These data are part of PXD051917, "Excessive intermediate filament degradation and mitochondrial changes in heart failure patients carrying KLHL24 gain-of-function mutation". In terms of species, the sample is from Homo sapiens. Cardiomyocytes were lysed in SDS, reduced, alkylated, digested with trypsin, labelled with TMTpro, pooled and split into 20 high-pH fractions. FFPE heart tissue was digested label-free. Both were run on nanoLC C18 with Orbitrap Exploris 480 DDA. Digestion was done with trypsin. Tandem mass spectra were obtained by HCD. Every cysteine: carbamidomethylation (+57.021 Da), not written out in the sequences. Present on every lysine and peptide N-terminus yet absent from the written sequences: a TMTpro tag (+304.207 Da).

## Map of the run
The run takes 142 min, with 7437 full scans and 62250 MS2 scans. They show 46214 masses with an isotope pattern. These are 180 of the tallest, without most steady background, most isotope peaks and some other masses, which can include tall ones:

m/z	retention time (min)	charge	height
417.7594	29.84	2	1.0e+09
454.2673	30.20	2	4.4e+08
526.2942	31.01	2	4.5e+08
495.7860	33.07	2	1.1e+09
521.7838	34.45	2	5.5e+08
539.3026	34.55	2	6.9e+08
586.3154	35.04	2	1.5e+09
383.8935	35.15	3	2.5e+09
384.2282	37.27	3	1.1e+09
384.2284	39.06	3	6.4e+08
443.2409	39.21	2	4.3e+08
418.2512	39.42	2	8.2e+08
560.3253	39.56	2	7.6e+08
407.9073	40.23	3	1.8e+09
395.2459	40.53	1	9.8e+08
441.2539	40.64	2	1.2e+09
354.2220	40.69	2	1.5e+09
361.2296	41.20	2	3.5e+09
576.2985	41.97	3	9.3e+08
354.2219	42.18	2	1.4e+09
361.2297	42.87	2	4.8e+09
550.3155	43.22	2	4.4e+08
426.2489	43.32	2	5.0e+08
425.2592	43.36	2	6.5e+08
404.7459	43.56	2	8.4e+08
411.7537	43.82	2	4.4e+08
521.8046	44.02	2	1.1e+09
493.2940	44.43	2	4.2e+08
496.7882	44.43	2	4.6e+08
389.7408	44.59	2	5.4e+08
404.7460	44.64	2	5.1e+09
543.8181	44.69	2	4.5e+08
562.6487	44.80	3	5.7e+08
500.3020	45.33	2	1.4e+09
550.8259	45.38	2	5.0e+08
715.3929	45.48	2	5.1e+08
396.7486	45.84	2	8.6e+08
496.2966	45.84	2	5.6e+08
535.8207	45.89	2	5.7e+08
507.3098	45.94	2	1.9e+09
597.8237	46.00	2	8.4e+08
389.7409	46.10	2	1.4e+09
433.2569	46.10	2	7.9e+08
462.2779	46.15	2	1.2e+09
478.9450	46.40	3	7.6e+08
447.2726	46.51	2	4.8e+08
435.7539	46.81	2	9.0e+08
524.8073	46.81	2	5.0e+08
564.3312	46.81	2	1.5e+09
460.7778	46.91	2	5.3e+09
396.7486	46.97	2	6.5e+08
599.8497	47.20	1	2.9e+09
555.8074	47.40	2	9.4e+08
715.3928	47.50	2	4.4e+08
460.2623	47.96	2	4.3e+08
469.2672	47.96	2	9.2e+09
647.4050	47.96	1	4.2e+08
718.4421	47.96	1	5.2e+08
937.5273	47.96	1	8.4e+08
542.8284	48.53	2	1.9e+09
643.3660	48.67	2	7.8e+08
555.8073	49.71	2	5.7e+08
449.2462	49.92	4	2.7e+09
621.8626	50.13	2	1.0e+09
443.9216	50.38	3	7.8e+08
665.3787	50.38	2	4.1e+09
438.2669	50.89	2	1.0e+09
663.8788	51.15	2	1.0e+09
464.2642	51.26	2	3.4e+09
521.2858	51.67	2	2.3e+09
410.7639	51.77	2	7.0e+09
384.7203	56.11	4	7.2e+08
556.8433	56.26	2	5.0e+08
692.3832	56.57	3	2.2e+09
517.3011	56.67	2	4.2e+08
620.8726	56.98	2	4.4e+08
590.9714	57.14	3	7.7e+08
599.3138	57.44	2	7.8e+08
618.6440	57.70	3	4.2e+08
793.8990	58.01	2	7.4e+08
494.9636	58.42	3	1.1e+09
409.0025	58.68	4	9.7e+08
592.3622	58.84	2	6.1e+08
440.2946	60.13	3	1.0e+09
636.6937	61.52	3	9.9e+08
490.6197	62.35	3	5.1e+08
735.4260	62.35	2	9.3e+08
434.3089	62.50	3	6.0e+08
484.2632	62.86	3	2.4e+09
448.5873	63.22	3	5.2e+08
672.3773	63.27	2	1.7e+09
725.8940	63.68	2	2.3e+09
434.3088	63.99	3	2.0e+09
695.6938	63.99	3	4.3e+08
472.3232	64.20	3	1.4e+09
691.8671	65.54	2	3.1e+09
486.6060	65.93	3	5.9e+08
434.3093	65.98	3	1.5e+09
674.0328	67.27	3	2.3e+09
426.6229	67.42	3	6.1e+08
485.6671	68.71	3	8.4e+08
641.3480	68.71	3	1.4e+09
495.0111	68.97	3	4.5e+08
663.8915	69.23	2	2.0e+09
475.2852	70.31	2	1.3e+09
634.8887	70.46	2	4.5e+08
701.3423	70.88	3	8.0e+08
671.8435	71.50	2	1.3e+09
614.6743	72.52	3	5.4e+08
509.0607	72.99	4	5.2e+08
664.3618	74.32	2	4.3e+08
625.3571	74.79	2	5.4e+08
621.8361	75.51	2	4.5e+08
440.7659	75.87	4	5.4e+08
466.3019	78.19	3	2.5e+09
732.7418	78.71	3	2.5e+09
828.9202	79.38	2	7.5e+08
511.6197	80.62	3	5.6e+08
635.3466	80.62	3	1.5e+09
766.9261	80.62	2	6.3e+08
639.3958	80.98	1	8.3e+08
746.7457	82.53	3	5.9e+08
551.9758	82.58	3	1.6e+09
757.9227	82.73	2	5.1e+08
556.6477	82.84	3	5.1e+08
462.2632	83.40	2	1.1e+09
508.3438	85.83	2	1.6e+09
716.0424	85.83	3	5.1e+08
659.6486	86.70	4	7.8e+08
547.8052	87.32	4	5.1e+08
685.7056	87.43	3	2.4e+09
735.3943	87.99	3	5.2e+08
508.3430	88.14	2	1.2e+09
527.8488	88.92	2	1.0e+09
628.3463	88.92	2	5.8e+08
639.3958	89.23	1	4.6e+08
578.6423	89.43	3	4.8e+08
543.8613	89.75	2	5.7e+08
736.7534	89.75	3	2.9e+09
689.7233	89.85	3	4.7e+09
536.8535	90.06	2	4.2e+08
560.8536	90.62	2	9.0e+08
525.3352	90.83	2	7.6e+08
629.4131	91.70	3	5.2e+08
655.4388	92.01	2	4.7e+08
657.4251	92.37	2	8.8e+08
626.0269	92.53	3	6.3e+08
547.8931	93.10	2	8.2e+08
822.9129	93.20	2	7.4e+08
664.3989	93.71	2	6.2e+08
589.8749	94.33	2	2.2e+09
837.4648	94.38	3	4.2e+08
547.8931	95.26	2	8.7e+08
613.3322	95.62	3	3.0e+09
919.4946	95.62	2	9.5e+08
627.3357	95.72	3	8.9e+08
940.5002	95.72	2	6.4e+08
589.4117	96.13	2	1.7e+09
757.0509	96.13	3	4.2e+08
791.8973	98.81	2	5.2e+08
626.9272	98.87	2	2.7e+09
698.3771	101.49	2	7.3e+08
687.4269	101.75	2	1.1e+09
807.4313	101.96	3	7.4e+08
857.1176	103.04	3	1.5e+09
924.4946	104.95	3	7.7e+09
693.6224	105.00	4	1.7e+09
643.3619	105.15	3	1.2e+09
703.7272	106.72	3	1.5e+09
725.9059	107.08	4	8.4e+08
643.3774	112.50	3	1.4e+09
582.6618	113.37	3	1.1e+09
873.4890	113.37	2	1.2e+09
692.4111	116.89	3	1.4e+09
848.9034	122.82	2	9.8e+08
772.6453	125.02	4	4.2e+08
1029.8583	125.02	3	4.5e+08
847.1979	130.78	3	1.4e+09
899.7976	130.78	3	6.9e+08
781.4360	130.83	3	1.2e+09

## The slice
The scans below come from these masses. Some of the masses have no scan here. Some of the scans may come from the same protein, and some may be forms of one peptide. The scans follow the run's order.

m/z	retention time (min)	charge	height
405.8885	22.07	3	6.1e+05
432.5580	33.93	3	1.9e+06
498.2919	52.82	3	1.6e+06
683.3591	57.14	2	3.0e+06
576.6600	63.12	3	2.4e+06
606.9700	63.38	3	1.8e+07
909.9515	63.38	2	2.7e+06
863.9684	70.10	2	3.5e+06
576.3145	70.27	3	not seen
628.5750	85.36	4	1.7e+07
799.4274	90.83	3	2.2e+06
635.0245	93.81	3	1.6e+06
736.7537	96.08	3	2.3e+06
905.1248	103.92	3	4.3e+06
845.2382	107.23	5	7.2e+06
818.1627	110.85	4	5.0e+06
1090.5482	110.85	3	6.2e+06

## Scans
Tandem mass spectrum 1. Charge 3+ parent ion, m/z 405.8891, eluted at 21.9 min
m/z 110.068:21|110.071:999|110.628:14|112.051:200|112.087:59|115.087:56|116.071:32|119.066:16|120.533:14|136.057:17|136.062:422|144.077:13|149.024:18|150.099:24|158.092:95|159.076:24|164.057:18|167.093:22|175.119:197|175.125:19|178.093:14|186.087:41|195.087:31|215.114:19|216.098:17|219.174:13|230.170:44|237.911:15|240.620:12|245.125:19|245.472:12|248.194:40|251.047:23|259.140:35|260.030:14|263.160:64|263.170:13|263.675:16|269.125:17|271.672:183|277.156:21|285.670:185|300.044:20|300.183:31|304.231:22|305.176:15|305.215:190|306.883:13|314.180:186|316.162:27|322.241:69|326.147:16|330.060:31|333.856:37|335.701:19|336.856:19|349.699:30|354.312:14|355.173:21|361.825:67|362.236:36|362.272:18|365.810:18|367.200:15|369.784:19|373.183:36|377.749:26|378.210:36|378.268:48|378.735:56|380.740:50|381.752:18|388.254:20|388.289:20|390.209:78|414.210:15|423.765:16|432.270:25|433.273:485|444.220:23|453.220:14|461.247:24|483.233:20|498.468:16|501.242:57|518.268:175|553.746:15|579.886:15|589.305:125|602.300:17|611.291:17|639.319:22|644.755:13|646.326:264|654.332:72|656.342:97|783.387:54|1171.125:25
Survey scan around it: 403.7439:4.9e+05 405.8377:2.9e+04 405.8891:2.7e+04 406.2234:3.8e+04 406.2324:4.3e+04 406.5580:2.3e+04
Plausible peptides:
1. QHGAGAGGTR (0.99)
Source protein: 5-aminolevulinate synthase, non-specific, mitochondrial (ALAS1, P13196)
Fragment assignments:
175.119	y1+
390.209	y4+
461.247	y5+
518.268	y6+
589.305	y7+
646.326	y8+
783.387	y9+
433.273	b1+
285.670	b2++
314.180	b3++
349.699	b4++
378.210	b5++
158.092	y1-NH3+
259.140	y2-NH3+
316.162	y3-NH3+
373.183	y4-NH3+
444.220	y5-NH3+
501.242	y6-NH3+
277.156	b2-NH3++
305.176	b3-H2O++
159.076	internal-GT
167.093	internal-HG-CO
186.087	internal-GAG
195.087	internal-HG
216.098	internal-GGT
110.071	Imm-H
112.087	Imm-R-NH3
305.215	tag ion

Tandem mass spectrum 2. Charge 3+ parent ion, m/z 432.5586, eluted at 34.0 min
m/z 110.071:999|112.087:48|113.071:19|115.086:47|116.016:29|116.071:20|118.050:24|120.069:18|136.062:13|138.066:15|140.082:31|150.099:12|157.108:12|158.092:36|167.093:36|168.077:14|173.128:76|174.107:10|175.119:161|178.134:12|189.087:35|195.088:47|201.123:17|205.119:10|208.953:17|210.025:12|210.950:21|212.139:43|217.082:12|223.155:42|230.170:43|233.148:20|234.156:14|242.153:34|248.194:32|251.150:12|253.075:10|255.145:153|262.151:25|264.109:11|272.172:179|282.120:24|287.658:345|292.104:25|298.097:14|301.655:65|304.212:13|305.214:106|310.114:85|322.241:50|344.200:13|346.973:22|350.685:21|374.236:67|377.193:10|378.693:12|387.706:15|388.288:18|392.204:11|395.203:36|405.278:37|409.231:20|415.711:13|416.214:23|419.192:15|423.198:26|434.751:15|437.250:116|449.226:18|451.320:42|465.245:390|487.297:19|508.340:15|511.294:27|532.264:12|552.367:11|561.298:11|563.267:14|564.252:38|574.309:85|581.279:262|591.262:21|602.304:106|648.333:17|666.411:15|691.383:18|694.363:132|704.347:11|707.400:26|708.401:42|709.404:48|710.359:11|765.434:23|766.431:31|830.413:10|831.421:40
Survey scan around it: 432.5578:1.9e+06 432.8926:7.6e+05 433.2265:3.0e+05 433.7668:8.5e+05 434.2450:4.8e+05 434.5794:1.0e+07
Plausible peptides:
1. CHIDGHPR (0.99)
Source protein: Inactive tyrosine-protein kinase 7 (PTK7, Q13308)
Fragment assignments:
175.119	y1+
272.172	y2+
409.231	y3+
205.119	y3++
581.279	y5+
694.363	y6+
831.421	y7+
416.214	y7++
465.245	b1+
602.304	b2+
301.655	b2++
830.413	b4+
415.711	b4++
157.108	y1-H2O+
158.092	y1-NH3+
255.145	y2-NH3+
392.204	y3-NH3+
449.226	y4-NH3+
563.267	y5-H2O+
564.252	y5-NH3+
437.250	a1+
574.309	a2+
648.333	parent++
167.093	internal-GH-CO
195.088	internal-GH
223.155	internal-HI-CO
251.150	internal-HI
310.114	internal-DGH
423.198	internal-HIDG
110.071	Imm-H
112.087	Imm-R-NH3
305.214	tag ion

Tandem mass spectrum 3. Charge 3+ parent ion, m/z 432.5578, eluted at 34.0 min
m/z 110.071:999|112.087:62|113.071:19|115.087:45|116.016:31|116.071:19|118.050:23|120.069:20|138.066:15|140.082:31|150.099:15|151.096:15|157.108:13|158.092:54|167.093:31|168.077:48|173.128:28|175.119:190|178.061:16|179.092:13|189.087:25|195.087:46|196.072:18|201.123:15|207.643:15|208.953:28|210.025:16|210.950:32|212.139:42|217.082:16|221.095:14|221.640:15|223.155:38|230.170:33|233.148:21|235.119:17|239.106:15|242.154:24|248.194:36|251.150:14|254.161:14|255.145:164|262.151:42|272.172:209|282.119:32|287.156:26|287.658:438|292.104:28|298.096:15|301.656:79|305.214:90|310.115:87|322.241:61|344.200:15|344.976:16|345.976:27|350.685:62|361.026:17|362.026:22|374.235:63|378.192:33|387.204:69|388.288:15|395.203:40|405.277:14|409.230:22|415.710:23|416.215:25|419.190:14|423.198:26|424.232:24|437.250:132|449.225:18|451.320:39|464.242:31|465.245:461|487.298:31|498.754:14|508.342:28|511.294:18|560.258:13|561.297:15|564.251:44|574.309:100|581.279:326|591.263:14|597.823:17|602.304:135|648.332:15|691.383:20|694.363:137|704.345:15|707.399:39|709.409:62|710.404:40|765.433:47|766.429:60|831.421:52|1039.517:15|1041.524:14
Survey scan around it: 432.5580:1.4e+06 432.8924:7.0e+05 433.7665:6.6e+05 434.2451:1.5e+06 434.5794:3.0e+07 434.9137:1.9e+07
The same precursor as scan 2 and at about the same time. The peaks in common include that scan's b4++, y1+, y2+, y3+, y5+, y6+, y7+ and y7++.
Plausible peptides:
1. CHIDGHPR (0.99)
Source protein: Inactive tyrosine-protein kinase 7 (PTK7, Q13308)
Fragment assignments:
175.119	y1+
272.172	y2+
409.230	y3+
581.279	y5+
694.363	y6+
831.421	y7+
416.215	y7++
465.245	b1+
602.304	b2+
301.656	b2++
415.710	b4++
157.108	y1-H2O+
158.092	y1-NH3+
254.161	y2-H2O+
255.145	y2-NH3+
449.225	y4-NH3+
564.251	y5-NH3+
437.250	a1+
574.309	a2+
648.332	parent++
167.093	internal-GH-CO
195.087	internal-GH
223.155	internal-HI-CO
235.119	internal-HP
251.150	internal-HI
310.115	internal-DGH
423.198	internal-HIDG
110.071	Imm-H
112.087	Imm-R-NH3
305.214	tag ion

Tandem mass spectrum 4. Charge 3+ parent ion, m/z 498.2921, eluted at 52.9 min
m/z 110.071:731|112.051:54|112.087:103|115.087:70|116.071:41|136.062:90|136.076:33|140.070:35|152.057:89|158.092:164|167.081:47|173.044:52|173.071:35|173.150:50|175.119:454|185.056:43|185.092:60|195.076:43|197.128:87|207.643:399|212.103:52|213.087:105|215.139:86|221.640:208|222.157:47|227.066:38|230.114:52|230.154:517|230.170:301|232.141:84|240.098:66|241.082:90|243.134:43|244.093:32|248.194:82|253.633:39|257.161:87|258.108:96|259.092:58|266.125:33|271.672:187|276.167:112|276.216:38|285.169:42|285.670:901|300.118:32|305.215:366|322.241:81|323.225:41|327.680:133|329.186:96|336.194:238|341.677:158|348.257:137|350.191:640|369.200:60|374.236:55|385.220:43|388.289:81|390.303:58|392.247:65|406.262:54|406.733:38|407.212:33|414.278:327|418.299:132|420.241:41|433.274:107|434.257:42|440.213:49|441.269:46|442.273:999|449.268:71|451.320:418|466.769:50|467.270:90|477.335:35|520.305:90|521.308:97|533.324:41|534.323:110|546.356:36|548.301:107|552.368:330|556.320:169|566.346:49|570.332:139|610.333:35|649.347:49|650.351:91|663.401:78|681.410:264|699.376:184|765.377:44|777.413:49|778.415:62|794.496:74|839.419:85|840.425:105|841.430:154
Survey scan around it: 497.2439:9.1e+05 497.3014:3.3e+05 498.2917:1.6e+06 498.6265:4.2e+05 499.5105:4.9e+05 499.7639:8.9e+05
Plausible peptides:
1. HQEIETK (0.98)
Source protein: Centriole and centriolar satellite protein OFD1 (OFD1, O75665)
Fragment assignments:
451.320	y1+
552.368	y2+
681.410	y3+
794.496	y4+
442.273	b1+
221.640	b1++
570.332	b2+
285.670	b2++
699.376	b3+
350.191	b3++
406.733	b4++
663.401	y3-H2O+
341.677	b3-NH3++
414.278	a1+
215.139	internal-EI-CO
230.114	internal-QE-CO
240.098	internal-QE-H2O
243.134	internal-EI
258.108	internal-QE
110.071	Imm-H
305.215	tag ion

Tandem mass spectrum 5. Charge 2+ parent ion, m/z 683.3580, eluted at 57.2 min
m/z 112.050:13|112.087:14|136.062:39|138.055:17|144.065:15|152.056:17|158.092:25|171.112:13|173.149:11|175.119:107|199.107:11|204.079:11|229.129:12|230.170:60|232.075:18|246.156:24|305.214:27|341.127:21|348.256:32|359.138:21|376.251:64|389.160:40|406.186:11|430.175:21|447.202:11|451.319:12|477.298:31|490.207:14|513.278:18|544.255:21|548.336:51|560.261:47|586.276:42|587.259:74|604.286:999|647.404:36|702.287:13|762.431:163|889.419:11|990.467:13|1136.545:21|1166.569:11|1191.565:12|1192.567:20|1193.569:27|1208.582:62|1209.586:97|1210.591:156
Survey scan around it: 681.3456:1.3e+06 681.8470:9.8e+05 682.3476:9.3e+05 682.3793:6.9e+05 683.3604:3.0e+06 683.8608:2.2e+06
Plausible peptides:
1. ATAVDPTCAR (0.99)
Source protein: Polyisoprenoid diphosphate/phosphate phosphohydrolase PLPP6 (PLPP6, Q8IY26)
Fragment assignments:
175.119	y1+
246.156	y2+
406.186	y3+
604.286	y5+
889.419	y8+
990.467	y9+
376.251	b1+
477.298	b2+
548.336	b3+
647.404	b4+
762.431	b5+
158.092	y1-NH3+
229.129	y2-NH3+
389.160	y3-NH3+
490.207	y4-NH3+
586.276	y5-H2O+
587.259	y5-NH3+
702.287	y6-NH3+
348.256	a1+
171.112	internal-AV
199.107	internal-PT
204.079	internal-CA-CO
232.075	internal-CA
341.127	internal-PTC-H2O
359.138	internal-PTC
430.175	internal-PTCA
112.087	Imm-R-NH3
305.214	tag ion

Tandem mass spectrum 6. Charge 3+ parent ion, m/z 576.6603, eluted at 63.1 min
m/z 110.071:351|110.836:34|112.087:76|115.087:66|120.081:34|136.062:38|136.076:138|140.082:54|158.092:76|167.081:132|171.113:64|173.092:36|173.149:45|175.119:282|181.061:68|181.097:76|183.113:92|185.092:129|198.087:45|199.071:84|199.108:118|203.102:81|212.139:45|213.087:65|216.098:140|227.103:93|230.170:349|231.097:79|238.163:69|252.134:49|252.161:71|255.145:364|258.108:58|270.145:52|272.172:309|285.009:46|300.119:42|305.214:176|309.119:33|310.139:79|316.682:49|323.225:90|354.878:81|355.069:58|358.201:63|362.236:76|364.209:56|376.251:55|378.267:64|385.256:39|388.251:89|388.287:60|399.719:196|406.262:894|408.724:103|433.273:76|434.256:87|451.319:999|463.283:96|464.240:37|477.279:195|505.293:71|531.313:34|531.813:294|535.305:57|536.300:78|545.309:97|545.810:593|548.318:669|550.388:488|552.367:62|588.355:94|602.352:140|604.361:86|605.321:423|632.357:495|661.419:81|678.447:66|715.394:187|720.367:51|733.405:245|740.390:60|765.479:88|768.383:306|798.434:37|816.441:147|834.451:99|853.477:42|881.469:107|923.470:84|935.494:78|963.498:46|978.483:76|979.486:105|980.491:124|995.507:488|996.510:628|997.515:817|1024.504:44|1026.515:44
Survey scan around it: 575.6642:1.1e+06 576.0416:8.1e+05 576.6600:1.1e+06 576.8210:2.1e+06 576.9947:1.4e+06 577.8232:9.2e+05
Plausible peptides:
1. TPETTESQVK (0.99)
Source protein: TATA element modulatory factor (TMF1, P82094)
Fragment assignments:
451.319	y1+
550.388	y2+
678.447	y3+
765.479	y4+
406.262	b1+
632.357	b3+
733.405	b4+
834.451	b5+
963.498	b6+
661.419	y3-NH3+
715.394	b4-H2O+
816.441	b5-H2O+
378.267	a1+
604.361	a3+
935.494	a6+
305.214	tag ion

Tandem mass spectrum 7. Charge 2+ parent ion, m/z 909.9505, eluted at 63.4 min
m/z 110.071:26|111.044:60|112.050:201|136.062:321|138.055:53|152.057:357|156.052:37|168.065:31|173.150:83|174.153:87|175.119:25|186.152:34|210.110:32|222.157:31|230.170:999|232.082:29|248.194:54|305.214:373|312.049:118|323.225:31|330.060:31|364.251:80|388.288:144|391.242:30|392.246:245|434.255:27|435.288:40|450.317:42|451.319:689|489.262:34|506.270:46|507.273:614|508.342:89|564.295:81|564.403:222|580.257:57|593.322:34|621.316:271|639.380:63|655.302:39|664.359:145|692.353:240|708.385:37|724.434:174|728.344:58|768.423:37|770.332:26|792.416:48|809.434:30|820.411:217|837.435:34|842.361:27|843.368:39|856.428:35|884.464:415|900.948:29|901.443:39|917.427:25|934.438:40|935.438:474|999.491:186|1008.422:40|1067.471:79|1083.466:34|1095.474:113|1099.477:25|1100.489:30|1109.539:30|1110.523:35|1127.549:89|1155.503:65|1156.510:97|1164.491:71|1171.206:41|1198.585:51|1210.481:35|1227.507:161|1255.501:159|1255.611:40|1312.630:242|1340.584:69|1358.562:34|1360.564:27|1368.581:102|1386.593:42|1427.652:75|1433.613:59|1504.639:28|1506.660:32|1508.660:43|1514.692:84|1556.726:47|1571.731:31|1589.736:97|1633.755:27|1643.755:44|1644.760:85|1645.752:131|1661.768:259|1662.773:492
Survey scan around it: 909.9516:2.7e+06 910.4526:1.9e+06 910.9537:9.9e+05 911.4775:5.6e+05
Plausible peptides:
1. SDGGAQDCCLK (0.99)
Source protein: C-C motif chemokine 21 (CCL21, O00585)
Fragment assignments:
451.319	y1+
564.403	y2+
724.434	y3+
884.464	y4+
999.491	y5+
1127.549	y6+
1198.585	y7+
1255.611	y8+
1312.630	y9+
1427.652	y10+
392.246	b1+
507.273	b2+
564.295	b3+
621.316	b4+
692.353	b5+
820.411	b6+
935.438	b7+
1095.474	b8+
1255.501	b9+
1368.581	b10+
1109.539	y6-H2O+
1110.523	y6-NH3+
489.262	b2-H2O+
917.427	b7-H2O+
364.251	a1+
593.322	a4+
664.359	a5+
792.416	a6+
1067.471	a8+
1227.507	a9+
1340.584	a10+
900.948	parent-H2O++
901.443	parent-NH3++
305.214	tag ion

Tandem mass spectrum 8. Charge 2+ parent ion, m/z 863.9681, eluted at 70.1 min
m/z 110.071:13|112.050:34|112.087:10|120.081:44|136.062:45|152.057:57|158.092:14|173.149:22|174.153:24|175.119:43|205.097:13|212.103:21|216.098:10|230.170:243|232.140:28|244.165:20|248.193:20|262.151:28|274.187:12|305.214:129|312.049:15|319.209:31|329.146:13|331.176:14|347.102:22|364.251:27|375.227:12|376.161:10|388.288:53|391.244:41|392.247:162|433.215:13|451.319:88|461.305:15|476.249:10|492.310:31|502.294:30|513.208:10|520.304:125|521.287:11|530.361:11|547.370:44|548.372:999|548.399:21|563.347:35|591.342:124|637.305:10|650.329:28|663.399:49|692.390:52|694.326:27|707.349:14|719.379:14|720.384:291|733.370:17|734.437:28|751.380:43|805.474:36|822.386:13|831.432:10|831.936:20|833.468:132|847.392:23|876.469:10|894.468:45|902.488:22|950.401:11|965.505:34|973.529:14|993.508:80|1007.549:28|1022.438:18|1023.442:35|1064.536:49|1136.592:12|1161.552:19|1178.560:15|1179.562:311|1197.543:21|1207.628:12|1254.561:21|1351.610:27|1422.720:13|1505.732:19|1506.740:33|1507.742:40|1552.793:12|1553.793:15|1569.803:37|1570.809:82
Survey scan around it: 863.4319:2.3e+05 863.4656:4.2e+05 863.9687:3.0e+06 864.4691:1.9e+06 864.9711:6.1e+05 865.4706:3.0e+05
Plausible peptides:
1. SQAELCADPK (0.99)
Source protein: C-C motif chemokine 21 (CCL21, O00585)
Fragment assignments:
451.319	y1+
548.372	y2+
663.399	y3+
734.437	y4+
894.468	y5+
1007.549	y6+
1136.592	y7+
1207.628	y8+
392.247	b1+
520.304	b2+
591.342	b3+
720.384	b4+
833.468	b5+
993.508	b6+
1064.536	b7+
1179.562	b8+
530.361	y2-H2O+
502.294	b2-H2O+
1161.552	b8-H2O+
364.251	a1+
492.310	a2+
563.347	a3+
692.390	a4+
805.474	a5+
965.505	a6+
329.146	internal-QAE
347.102	internal-CAD
305.214	tag ion

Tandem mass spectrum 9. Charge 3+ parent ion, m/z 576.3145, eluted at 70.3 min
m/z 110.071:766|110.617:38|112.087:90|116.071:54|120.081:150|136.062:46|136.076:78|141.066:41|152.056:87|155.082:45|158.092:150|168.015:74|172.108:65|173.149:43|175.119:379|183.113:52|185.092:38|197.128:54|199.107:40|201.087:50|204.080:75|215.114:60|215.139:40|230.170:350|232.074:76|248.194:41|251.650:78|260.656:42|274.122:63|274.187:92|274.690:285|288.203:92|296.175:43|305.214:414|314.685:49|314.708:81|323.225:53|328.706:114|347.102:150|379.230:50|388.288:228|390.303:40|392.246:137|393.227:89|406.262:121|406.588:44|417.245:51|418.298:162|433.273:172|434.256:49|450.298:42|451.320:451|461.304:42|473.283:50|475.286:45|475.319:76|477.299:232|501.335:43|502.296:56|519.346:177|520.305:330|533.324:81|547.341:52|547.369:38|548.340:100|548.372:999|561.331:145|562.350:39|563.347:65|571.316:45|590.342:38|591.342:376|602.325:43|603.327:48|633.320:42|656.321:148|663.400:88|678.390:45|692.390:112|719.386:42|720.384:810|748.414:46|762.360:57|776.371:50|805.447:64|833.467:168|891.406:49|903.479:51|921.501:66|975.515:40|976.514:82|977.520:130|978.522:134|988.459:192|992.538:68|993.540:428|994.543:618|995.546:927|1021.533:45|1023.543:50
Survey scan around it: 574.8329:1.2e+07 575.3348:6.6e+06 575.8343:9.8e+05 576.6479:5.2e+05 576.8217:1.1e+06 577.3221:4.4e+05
The same neutral mass as scan 8, at another charge and at about the same time. Shared peaks include scan 8's b1+, b2+, b3+, b4+, b5+, y1+, y2+ and y3+.
Plausible peptides:
1. SQAELCADPK (0.99)
Source protein: C-C motif chemokine 21 (CCL21, O00585)
Fragment assignments:
451.320	y1+
548.372	y2+
274.690	y2++
663.400	y3+
392.246	b1+
520.305	b2+
591.342	b3+
720.384	b4+
833.467	b5+
502.296	b2-H2O+
563.347	a3+
692.390	a4+
347.102	internal-CAD
305.214	tag ion
Probable co-eluting peptide: ITHEKVPEESEELR, charge 4, m/z 576.82; its peaks: y1+ 175.119, y2+ 288.203, y3+ 417.245, b2+ 519.346, y5+ 633.320, y6+ 762.360, y7+ 891.406, y8+ 988.459

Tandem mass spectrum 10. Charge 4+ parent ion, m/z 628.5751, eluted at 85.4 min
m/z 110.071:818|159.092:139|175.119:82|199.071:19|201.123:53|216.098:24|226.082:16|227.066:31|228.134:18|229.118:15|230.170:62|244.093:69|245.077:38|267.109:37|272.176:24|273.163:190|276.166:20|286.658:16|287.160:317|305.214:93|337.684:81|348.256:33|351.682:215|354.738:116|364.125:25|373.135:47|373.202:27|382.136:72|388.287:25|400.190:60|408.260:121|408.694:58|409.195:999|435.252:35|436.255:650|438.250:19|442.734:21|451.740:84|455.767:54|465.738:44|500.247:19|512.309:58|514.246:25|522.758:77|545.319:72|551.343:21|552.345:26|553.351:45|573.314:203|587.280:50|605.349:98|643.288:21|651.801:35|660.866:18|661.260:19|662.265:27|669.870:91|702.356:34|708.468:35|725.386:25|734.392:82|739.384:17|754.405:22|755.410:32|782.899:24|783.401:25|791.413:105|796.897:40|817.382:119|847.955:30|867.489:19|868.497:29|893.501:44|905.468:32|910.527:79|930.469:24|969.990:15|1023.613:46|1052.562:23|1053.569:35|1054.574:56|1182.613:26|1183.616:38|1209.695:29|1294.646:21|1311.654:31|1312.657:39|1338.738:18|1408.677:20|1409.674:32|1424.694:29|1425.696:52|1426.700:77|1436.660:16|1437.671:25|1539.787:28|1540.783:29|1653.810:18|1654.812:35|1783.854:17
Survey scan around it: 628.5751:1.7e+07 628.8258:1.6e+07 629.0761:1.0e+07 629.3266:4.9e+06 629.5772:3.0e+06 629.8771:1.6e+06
Plausible peptides:
1. MHEDINEEWISDKTR (0.99)
Source protein: NADH-ubiquinone oxidoreductase 75 kDa subunit, mitochondrial (NDUFS1, P28331)
Fragment assignments:
175.119	y1+
276.166	y2+
708.468	y3+
354.738	y3++
910.527	y5+
455.767	y5++
1023.613	y6+
512.309	y6++
1209.695	y7+
605.349	y7++
1338.738	y8+
669.870	y8++
734.392	y9++
791.413	y10++
847.955	y11++
905.468	y12++
969.990	y13++
436.255	b1+
573.314	b2+
287.160	b2++
702.356	b3+
351.682	b3++
817.382	b4+
409.195	b4++
930.469	b5+
465.738	b5++
522.758	b6++
587.280	b7++
651.801	b8++
893.501	y5-NH3+
660.866	y8-H2O++
725.386	y9-H2O++
782.899	y10-NH3++
400.190	b4-H2O++
514.246	b6-NH3++
643.288	b8-NH3++
408.260	a1+
545.319	a2+
201.123	internal-IS
216.098	internal-NE-CO
226.082	internal-NE-H2O
227.066	internal-ED-H2O
228.134	internal-IN
229.118	internal-DI
244.093	internal-NE
245.077	internal-ED
267.109	internal-HE
364.125	internal-HED-H2O
373.135	internal-NEE
382.136	internal-HED
110.071	Imm-H
159.092	Imm-W
305.214	tag ion
783.401	y10-NH3++ isotope

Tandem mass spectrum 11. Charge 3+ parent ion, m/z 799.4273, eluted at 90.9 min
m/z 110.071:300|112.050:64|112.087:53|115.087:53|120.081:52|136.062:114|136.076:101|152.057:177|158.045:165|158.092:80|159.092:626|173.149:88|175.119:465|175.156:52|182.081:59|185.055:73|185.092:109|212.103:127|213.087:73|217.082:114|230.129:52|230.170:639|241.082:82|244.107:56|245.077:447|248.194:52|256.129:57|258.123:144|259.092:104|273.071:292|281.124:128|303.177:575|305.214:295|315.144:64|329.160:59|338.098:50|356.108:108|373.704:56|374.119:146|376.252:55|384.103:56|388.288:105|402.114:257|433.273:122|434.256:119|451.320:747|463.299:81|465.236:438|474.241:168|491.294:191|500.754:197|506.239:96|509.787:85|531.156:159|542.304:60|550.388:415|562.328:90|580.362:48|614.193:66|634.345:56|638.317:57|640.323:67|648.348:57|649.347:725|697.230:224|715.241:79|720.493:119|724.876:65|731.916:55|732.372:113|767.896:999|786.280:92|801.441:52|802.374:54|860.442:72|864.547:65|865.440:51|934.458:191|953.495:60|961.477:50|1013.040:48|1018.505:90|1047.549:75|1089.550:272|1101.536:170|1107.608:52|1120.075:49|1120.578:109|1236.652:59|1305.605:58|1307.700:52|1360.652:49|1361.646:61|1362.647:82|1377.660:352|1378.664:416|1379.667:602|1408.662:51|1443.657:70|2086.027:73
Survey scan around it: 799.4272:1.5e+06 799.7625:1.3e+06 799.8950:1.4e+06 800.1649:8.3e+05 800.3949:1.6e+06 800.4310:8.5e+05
Plausible peptides:
1. WAQEDLLEEQKDGAR (0.99)
Source protein: Transcriptional adapter 3 (TADA3, O75528)
Fragment assignments:
175.119	y1+
303.177	y3+
1107.608	y7+
1236.652	y8+
731.916	y10++
953.495	y14++
491.294	b1+
562.328	b2+
934.458	b5+
1047.549	b6+
158.092	y1-NH3+
463.299	a1+
112.087	Imm-R-NH3
159.092	Imm-W
305.214	tag ion
Probable co-eluting peptide: EGM[Oxidation]NIVEAMER, charge 2, m/z 799.90; its peaks: y4+ 506.239, b3+ 638.317, b5+ 865.440, y8+ 961.477

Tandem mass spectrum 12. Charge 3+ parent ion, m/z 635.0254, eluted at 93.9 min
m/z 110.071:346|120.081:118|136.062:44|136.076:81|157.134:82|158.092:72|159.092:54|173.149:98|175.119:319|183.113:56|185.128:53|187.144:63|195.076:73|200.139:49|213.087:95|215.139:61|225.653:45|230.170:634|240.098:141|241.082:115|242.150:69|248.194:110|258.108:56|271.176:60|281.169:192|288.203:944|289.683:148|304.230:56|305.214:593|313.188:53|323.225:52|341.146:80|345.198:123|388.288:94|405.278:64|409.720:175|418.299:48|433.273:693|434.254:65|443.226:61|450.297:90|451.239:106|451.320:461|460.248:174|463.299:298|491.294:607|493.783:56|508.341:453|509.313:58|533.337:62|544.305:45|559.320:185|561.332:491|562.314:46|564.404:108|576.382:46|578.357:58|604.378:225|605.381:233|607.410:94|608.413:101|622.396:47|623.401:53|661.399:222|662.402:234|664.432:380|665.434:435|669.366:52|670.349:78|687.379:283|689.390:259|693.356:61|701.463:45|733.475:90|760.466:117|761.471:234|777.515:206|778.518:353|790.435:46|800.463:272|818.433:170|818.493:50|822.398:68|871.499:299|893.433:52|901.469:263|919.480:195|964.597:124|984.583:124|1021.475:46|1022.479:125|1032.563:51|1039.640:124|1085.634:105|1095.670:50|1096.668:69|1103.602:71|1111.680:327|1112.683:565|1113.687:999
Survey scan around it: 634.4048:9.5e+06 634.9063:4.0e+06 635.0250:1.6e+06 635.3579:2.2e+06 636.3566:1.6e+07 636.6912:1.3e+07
Plausible peptides:
1. QQQETLAIQVGDLR (0.99)
Source protein: TATA element modulatory factor (TMF1, P82094)
Fragment assignments:
175.119	y1+
288.203	y2+
460.248	y4+
559.320	y5+
687.379	y6+
800.463	y7+
871.499	y8+
984.583	y9+
1085.634	y10+
433.273	b1+
561.332	b2+
689.390	b3+
818.433	b4+
919.480	b5+
1032.563	b6+
1103.602	b7+
158.092	y1-NH3+
271.176	y2-NH3+
443.226	y4-NH3+
669.366	y6-H2O+
670.349	y6-NH3+
544.305	b2-NH3+
901.469	b5-H2O+
405.278	a1+
533.337	a2+
661.399	a3+
790.435	a4+
313.188	internal-AIQ
305.214	tag ion

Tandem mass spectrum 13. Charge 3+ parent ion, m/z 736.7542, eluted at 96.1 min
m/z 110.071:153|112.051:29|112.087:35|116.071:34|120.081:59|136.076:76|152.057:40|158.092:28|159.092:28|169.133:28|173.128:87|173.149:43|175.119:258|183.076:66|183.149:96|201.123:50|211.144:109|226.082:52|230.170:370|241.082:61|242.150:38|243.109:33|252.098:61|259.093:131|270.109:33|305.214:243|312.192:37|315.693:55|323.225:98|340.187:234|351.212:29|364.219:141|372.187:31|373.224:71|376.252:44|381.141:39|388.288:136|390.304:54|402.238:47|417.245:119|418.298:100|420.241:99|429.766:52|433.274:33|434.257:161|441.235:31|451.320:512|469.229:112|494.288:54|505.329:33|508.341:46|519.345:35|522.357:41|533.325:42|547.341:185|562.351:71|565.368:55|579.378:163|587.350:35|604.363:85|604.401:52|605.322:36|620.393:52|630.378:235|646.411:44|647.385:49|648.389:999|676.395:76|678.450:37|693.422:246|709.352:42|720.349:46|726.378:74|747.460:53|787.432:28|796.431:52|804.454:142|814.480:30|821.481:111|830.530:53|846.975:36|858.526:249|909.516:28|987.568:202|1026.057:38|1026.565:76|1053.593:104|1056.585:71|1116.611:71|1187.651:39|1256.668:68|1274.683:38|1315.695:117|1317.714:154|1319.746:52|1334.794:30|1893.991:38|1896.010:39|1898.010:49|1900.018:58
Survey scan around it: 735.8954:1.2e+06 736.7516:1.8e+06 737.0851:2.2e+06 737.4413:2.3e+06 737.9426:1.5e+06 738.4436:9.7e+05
Plausible peptides:
1. ELTPLEEASLQNQK (0.90)
Source protein: VPS9 domain-containing protein 1 (VPS9D1, Q9Y2B5)
Fragment assignments:
451.320	y1+
579.378	y2+
693.422	y3+
821.481	y4+
434.257	b1+
547.341	b2+
648.389	b3+
858.526	b5+
987.568	b6+
1116.611	b7+
1187.651	b8+
1274.683	b9+
562.351	y2-NH3+
676.395	y3-NH3+
804.454	y4-NH3+
630.378	b3-H2O+
1256.668	b9-H2O+
519.345	a2+
620.393	a3+
830.530	a5+
312.192	internal-LTP
340.187	internal-PLE
441.235	internal-TPLE
469.229	internal-PLEE
305.214	tag ion
Probable co-eluting peptide: DILTPPDLER, charge 2, m/z 736.92; its peaks: y1+ 175.119, y3+ 417.245, b2+ 533.325, b3+ 646.411, y6+ 726.378, b4+ 747.460, y9+ 1053.593, b7+ 1056.585

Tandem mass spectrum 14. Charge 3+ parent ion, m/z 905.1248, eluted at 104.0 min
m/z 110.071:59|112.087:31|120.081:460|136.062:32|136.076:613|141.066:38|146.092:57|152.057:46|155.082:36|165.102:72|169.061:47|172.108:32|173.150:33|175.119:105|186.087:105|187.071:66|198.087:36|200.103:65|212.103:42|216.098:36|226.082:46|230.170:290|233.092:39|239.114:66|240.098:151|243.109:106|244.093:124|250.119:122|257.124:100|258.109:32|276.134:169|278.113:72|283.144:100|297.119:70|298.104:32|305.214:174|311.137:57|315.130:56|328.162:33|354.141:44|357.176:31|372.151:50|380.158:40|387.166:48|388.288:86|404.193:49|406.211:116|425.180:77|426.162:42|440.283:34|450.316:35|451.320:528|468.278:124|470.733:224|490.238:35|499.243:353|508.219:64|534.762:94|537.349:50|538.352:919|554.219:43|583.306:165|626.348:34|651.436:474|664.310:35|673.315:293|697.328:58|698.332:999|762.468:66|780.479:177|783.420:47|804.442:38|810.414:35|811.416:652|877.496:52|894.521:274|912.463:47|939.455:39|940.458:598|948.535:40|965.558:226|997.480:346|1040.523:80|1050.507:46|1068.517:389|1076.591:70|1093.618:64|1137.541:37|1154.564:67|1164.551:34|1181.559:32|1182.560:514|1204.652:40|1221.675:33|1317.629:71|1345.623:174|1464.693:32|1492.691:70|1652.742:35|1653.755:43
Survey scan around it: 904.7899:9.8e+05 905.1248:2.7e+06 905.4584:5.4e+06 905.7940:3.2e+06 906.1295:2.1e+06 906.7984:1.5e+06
Plausible peptides:
1. YDDIEGANYFQQANELSK (0.99)
Source protein: NADH-ubiquinone oxidoreductase 75 kDa subunit, mitochondrial (NDUFS1, P28331)
Fragment assignments:
451.320	y1+
538.352	y2+
651.436	y3+
780.479	y4+
894.521	y5+
965.558	y6+
1093.618	y7+
1221.675	y8+
468.278	b1+
583.306	b2+
698.332	b3+
811.416	b4+
940.458	b5+
997.480	b6+
1068.517	b7+
1182.560	b8+
1345.623	b9+
1492.691	b10+
762.468	y4-H2O+
877.496	y5-NH3+
948.535	y6-NH3+
1076.591	y7-NH3+
1204.652	y8-NH3+
1050.507	b7-H2O+
1164.551	b8-H2O+
440.283	a1+
783.420	a4+
912.463	a5+
1040.523	a7+
1154.564	a8+
1317.629	a9+
1464.693	a10+
169.061	internal-EG-H2O
172.108	internal-QA-CO
186.087	internal-AN
187.071	internal-EG
200.103	internal-QA
216.098	internal-NE-CO
226.082	internal-NE-H2O
240.098	internal-EGA-H2O
243.109	internal-GAN
244.093	internal-NE
250.119	internal-NY-CO
257.124	internal-QQ
258.109	internal-EGA
276.134	internal-FQ
278.113	internal-NY
283.144	internal-YF-CO
297.119	internal-ANE-H2O
311.137	internal-YF
315.130	internal-ANE
328.162	internal-QQA
357.176	internal-NEL
372.151	internal-EGAN
404.193	internal-FQQ
425.180	internal-NYF
120.081	Imm-F
136.076	Imm-Y
305.214	tag ion

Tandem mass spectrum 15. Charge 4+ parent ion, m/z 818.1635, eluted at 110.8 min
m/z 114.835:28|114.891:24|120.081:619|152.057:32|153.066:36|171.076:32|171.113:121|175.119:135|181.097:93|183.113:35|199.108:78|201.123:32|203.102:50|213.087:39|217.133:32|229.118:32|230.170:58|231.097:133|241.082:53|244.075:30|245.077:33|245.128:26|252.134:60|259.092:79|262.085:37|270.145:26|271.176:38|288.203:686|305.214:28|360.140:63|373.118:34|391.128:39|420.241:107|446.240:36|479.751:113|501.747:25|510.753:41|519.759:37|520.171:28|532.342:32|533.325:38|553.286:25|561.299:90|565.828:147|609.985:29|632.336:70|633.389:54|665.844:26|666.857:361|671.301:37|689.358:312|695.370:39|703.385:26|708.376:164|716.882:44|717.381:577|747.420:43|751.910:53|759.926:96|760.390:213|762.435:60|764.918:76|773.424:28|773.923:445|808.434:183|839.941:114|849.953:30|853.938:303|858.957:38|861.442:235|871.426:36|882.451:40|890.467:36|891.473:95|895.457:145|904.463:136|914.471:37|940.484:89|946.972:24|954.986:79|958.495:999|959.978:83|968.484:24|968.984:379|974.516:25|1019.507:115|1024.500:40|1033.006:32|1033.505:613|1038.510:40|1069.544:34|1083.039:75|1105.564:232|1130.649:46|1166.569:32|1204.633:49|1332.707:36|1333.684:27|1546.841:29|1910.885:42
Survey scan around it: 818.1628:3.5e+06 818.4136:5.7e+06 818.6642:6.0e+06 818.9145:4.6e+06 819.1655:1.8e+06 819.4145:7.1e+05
Plausible peptides:
1. DLLNRVDSDTLCTEEVFPTAGAGTDLR (0.99)
Source protein: NADH-ubiquinone oxidoreductase 75 kDa subunit, mitochondrial (NDUFS1, P28331)
Fragment assignments:
175.119	y1+
288.203	y2+
561.299	y5+
632.336	y6+
689.358	y7+
760.390	y8+
861.442	y9+
958.495	y10+
479.751	y10++
1105.564	y11+
553.286	y11++
1204.633	y12+
1333.684	y13+
420.241	b1+
533.325	b2+
1130.649	b7+
565.828	b7++
1332.707	b9+
666.857	b9++
717.381	b10++
1546.841	b11+
773.923	b11++
853.938	b12++
904.463	b13++
968.984	b14++
1033.505	b15++
1083.039	b16++
271.176	y2-NH3+
940.484	y10-H2O+
708.376	b10-H2O++
764.918	b11-H2O++
895.457	b13-H2O++
959.978	b14-H2O++
1024.500	b15-H2O++
171.113	internal-PT-CO
181.097	internal-PT-H2O
199.108	internal-PT
201.123	internal-EV-CO
203.102	internal-TE-CO
213.087	internal-TE-H2O
217.133	internal-FP-CO
229.118	internal-EV
231.097	internal-TE
241.082	internal-EE-H2O
244.075	internal-CT-H2O
245.128	internal-FP
252.134	internal-PTA-H2O
259.092	internal-EE
262.085	internal-CT
270.145	internal-PTA
360.140	internal-TEE
373.118	internal-CTE-H2O
391.128	internal-CTE
520.171	internal-CTEE
120.081	Imm-F
305.214	tag ion

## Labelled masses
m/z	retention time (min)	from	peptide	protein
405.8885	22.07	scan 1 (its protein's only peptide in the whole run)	QHGAGAGGTR	ALAS1 (rests on one peptide)
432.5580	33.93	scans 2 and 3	CHIDGHPR	PTK7
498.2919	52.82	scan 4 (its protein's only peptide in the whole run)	HQEIETK	OFD1 (rests on one peptide)
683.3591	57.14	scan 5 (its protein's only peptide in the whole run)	ATAVDPTCAR	PLPP6 (rests on one peptide)
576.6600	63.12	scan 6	TPETTESQVK	TMF1
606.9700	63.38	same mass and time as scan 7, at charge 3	SDGGAQDCCLK	CCL21
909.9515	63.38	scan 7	SDGGAQDCCLK	CCL21
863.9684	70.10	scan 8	SQAELCADPK	CCL21
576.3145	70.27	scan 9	SQAELCADPK	CCL21
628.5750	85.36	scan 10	MHEDINEEWISDKTR	NDUFS1
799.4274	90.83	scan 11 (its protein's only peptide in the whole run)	WAQEDLLEEQKDGAR	TADA3 (rests on one peptide)
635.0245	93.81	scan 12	QQQETLAIQVGDLR	TMF1
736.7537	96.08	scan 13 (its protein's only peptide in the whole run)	ELTPLEEASLQNQK	VPS9D1 (rests on one peptide)
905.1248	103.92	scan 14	YDDIEGANYFQQANELSK	NDUFS1
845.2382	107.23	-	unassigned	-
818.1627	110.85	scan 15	DLLNRVDSDTLCTEEVFPTAGAGTDLR	NDUFS1
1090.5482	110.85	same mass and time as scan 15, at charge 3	DLLNRVDSDTLCTEEVFPTAGAGTDLR	NDUFS1

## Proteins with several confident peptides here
- Scans 6 and 12: 2 peptides of TATA element modulatory factor (TMF1, P82094). These scans cover residues 144-153 and 709-722 of its 1093 residues.
- Scans 7, 8 and 9: 2 peptides of C-C motif chemokine 21 (CCL21, O00585). These scans cover residues 24-34 and 70-79 of its 134 residues.
- Scans 10, 14 and 15: 3 peptides of NADH-ubiquinone oxidoreductase 75 kDa subunit, mitochondrial (NDUFS1, P28331). These scans cover residues 277-291, 356-382 and 656-673 of its 727 residues.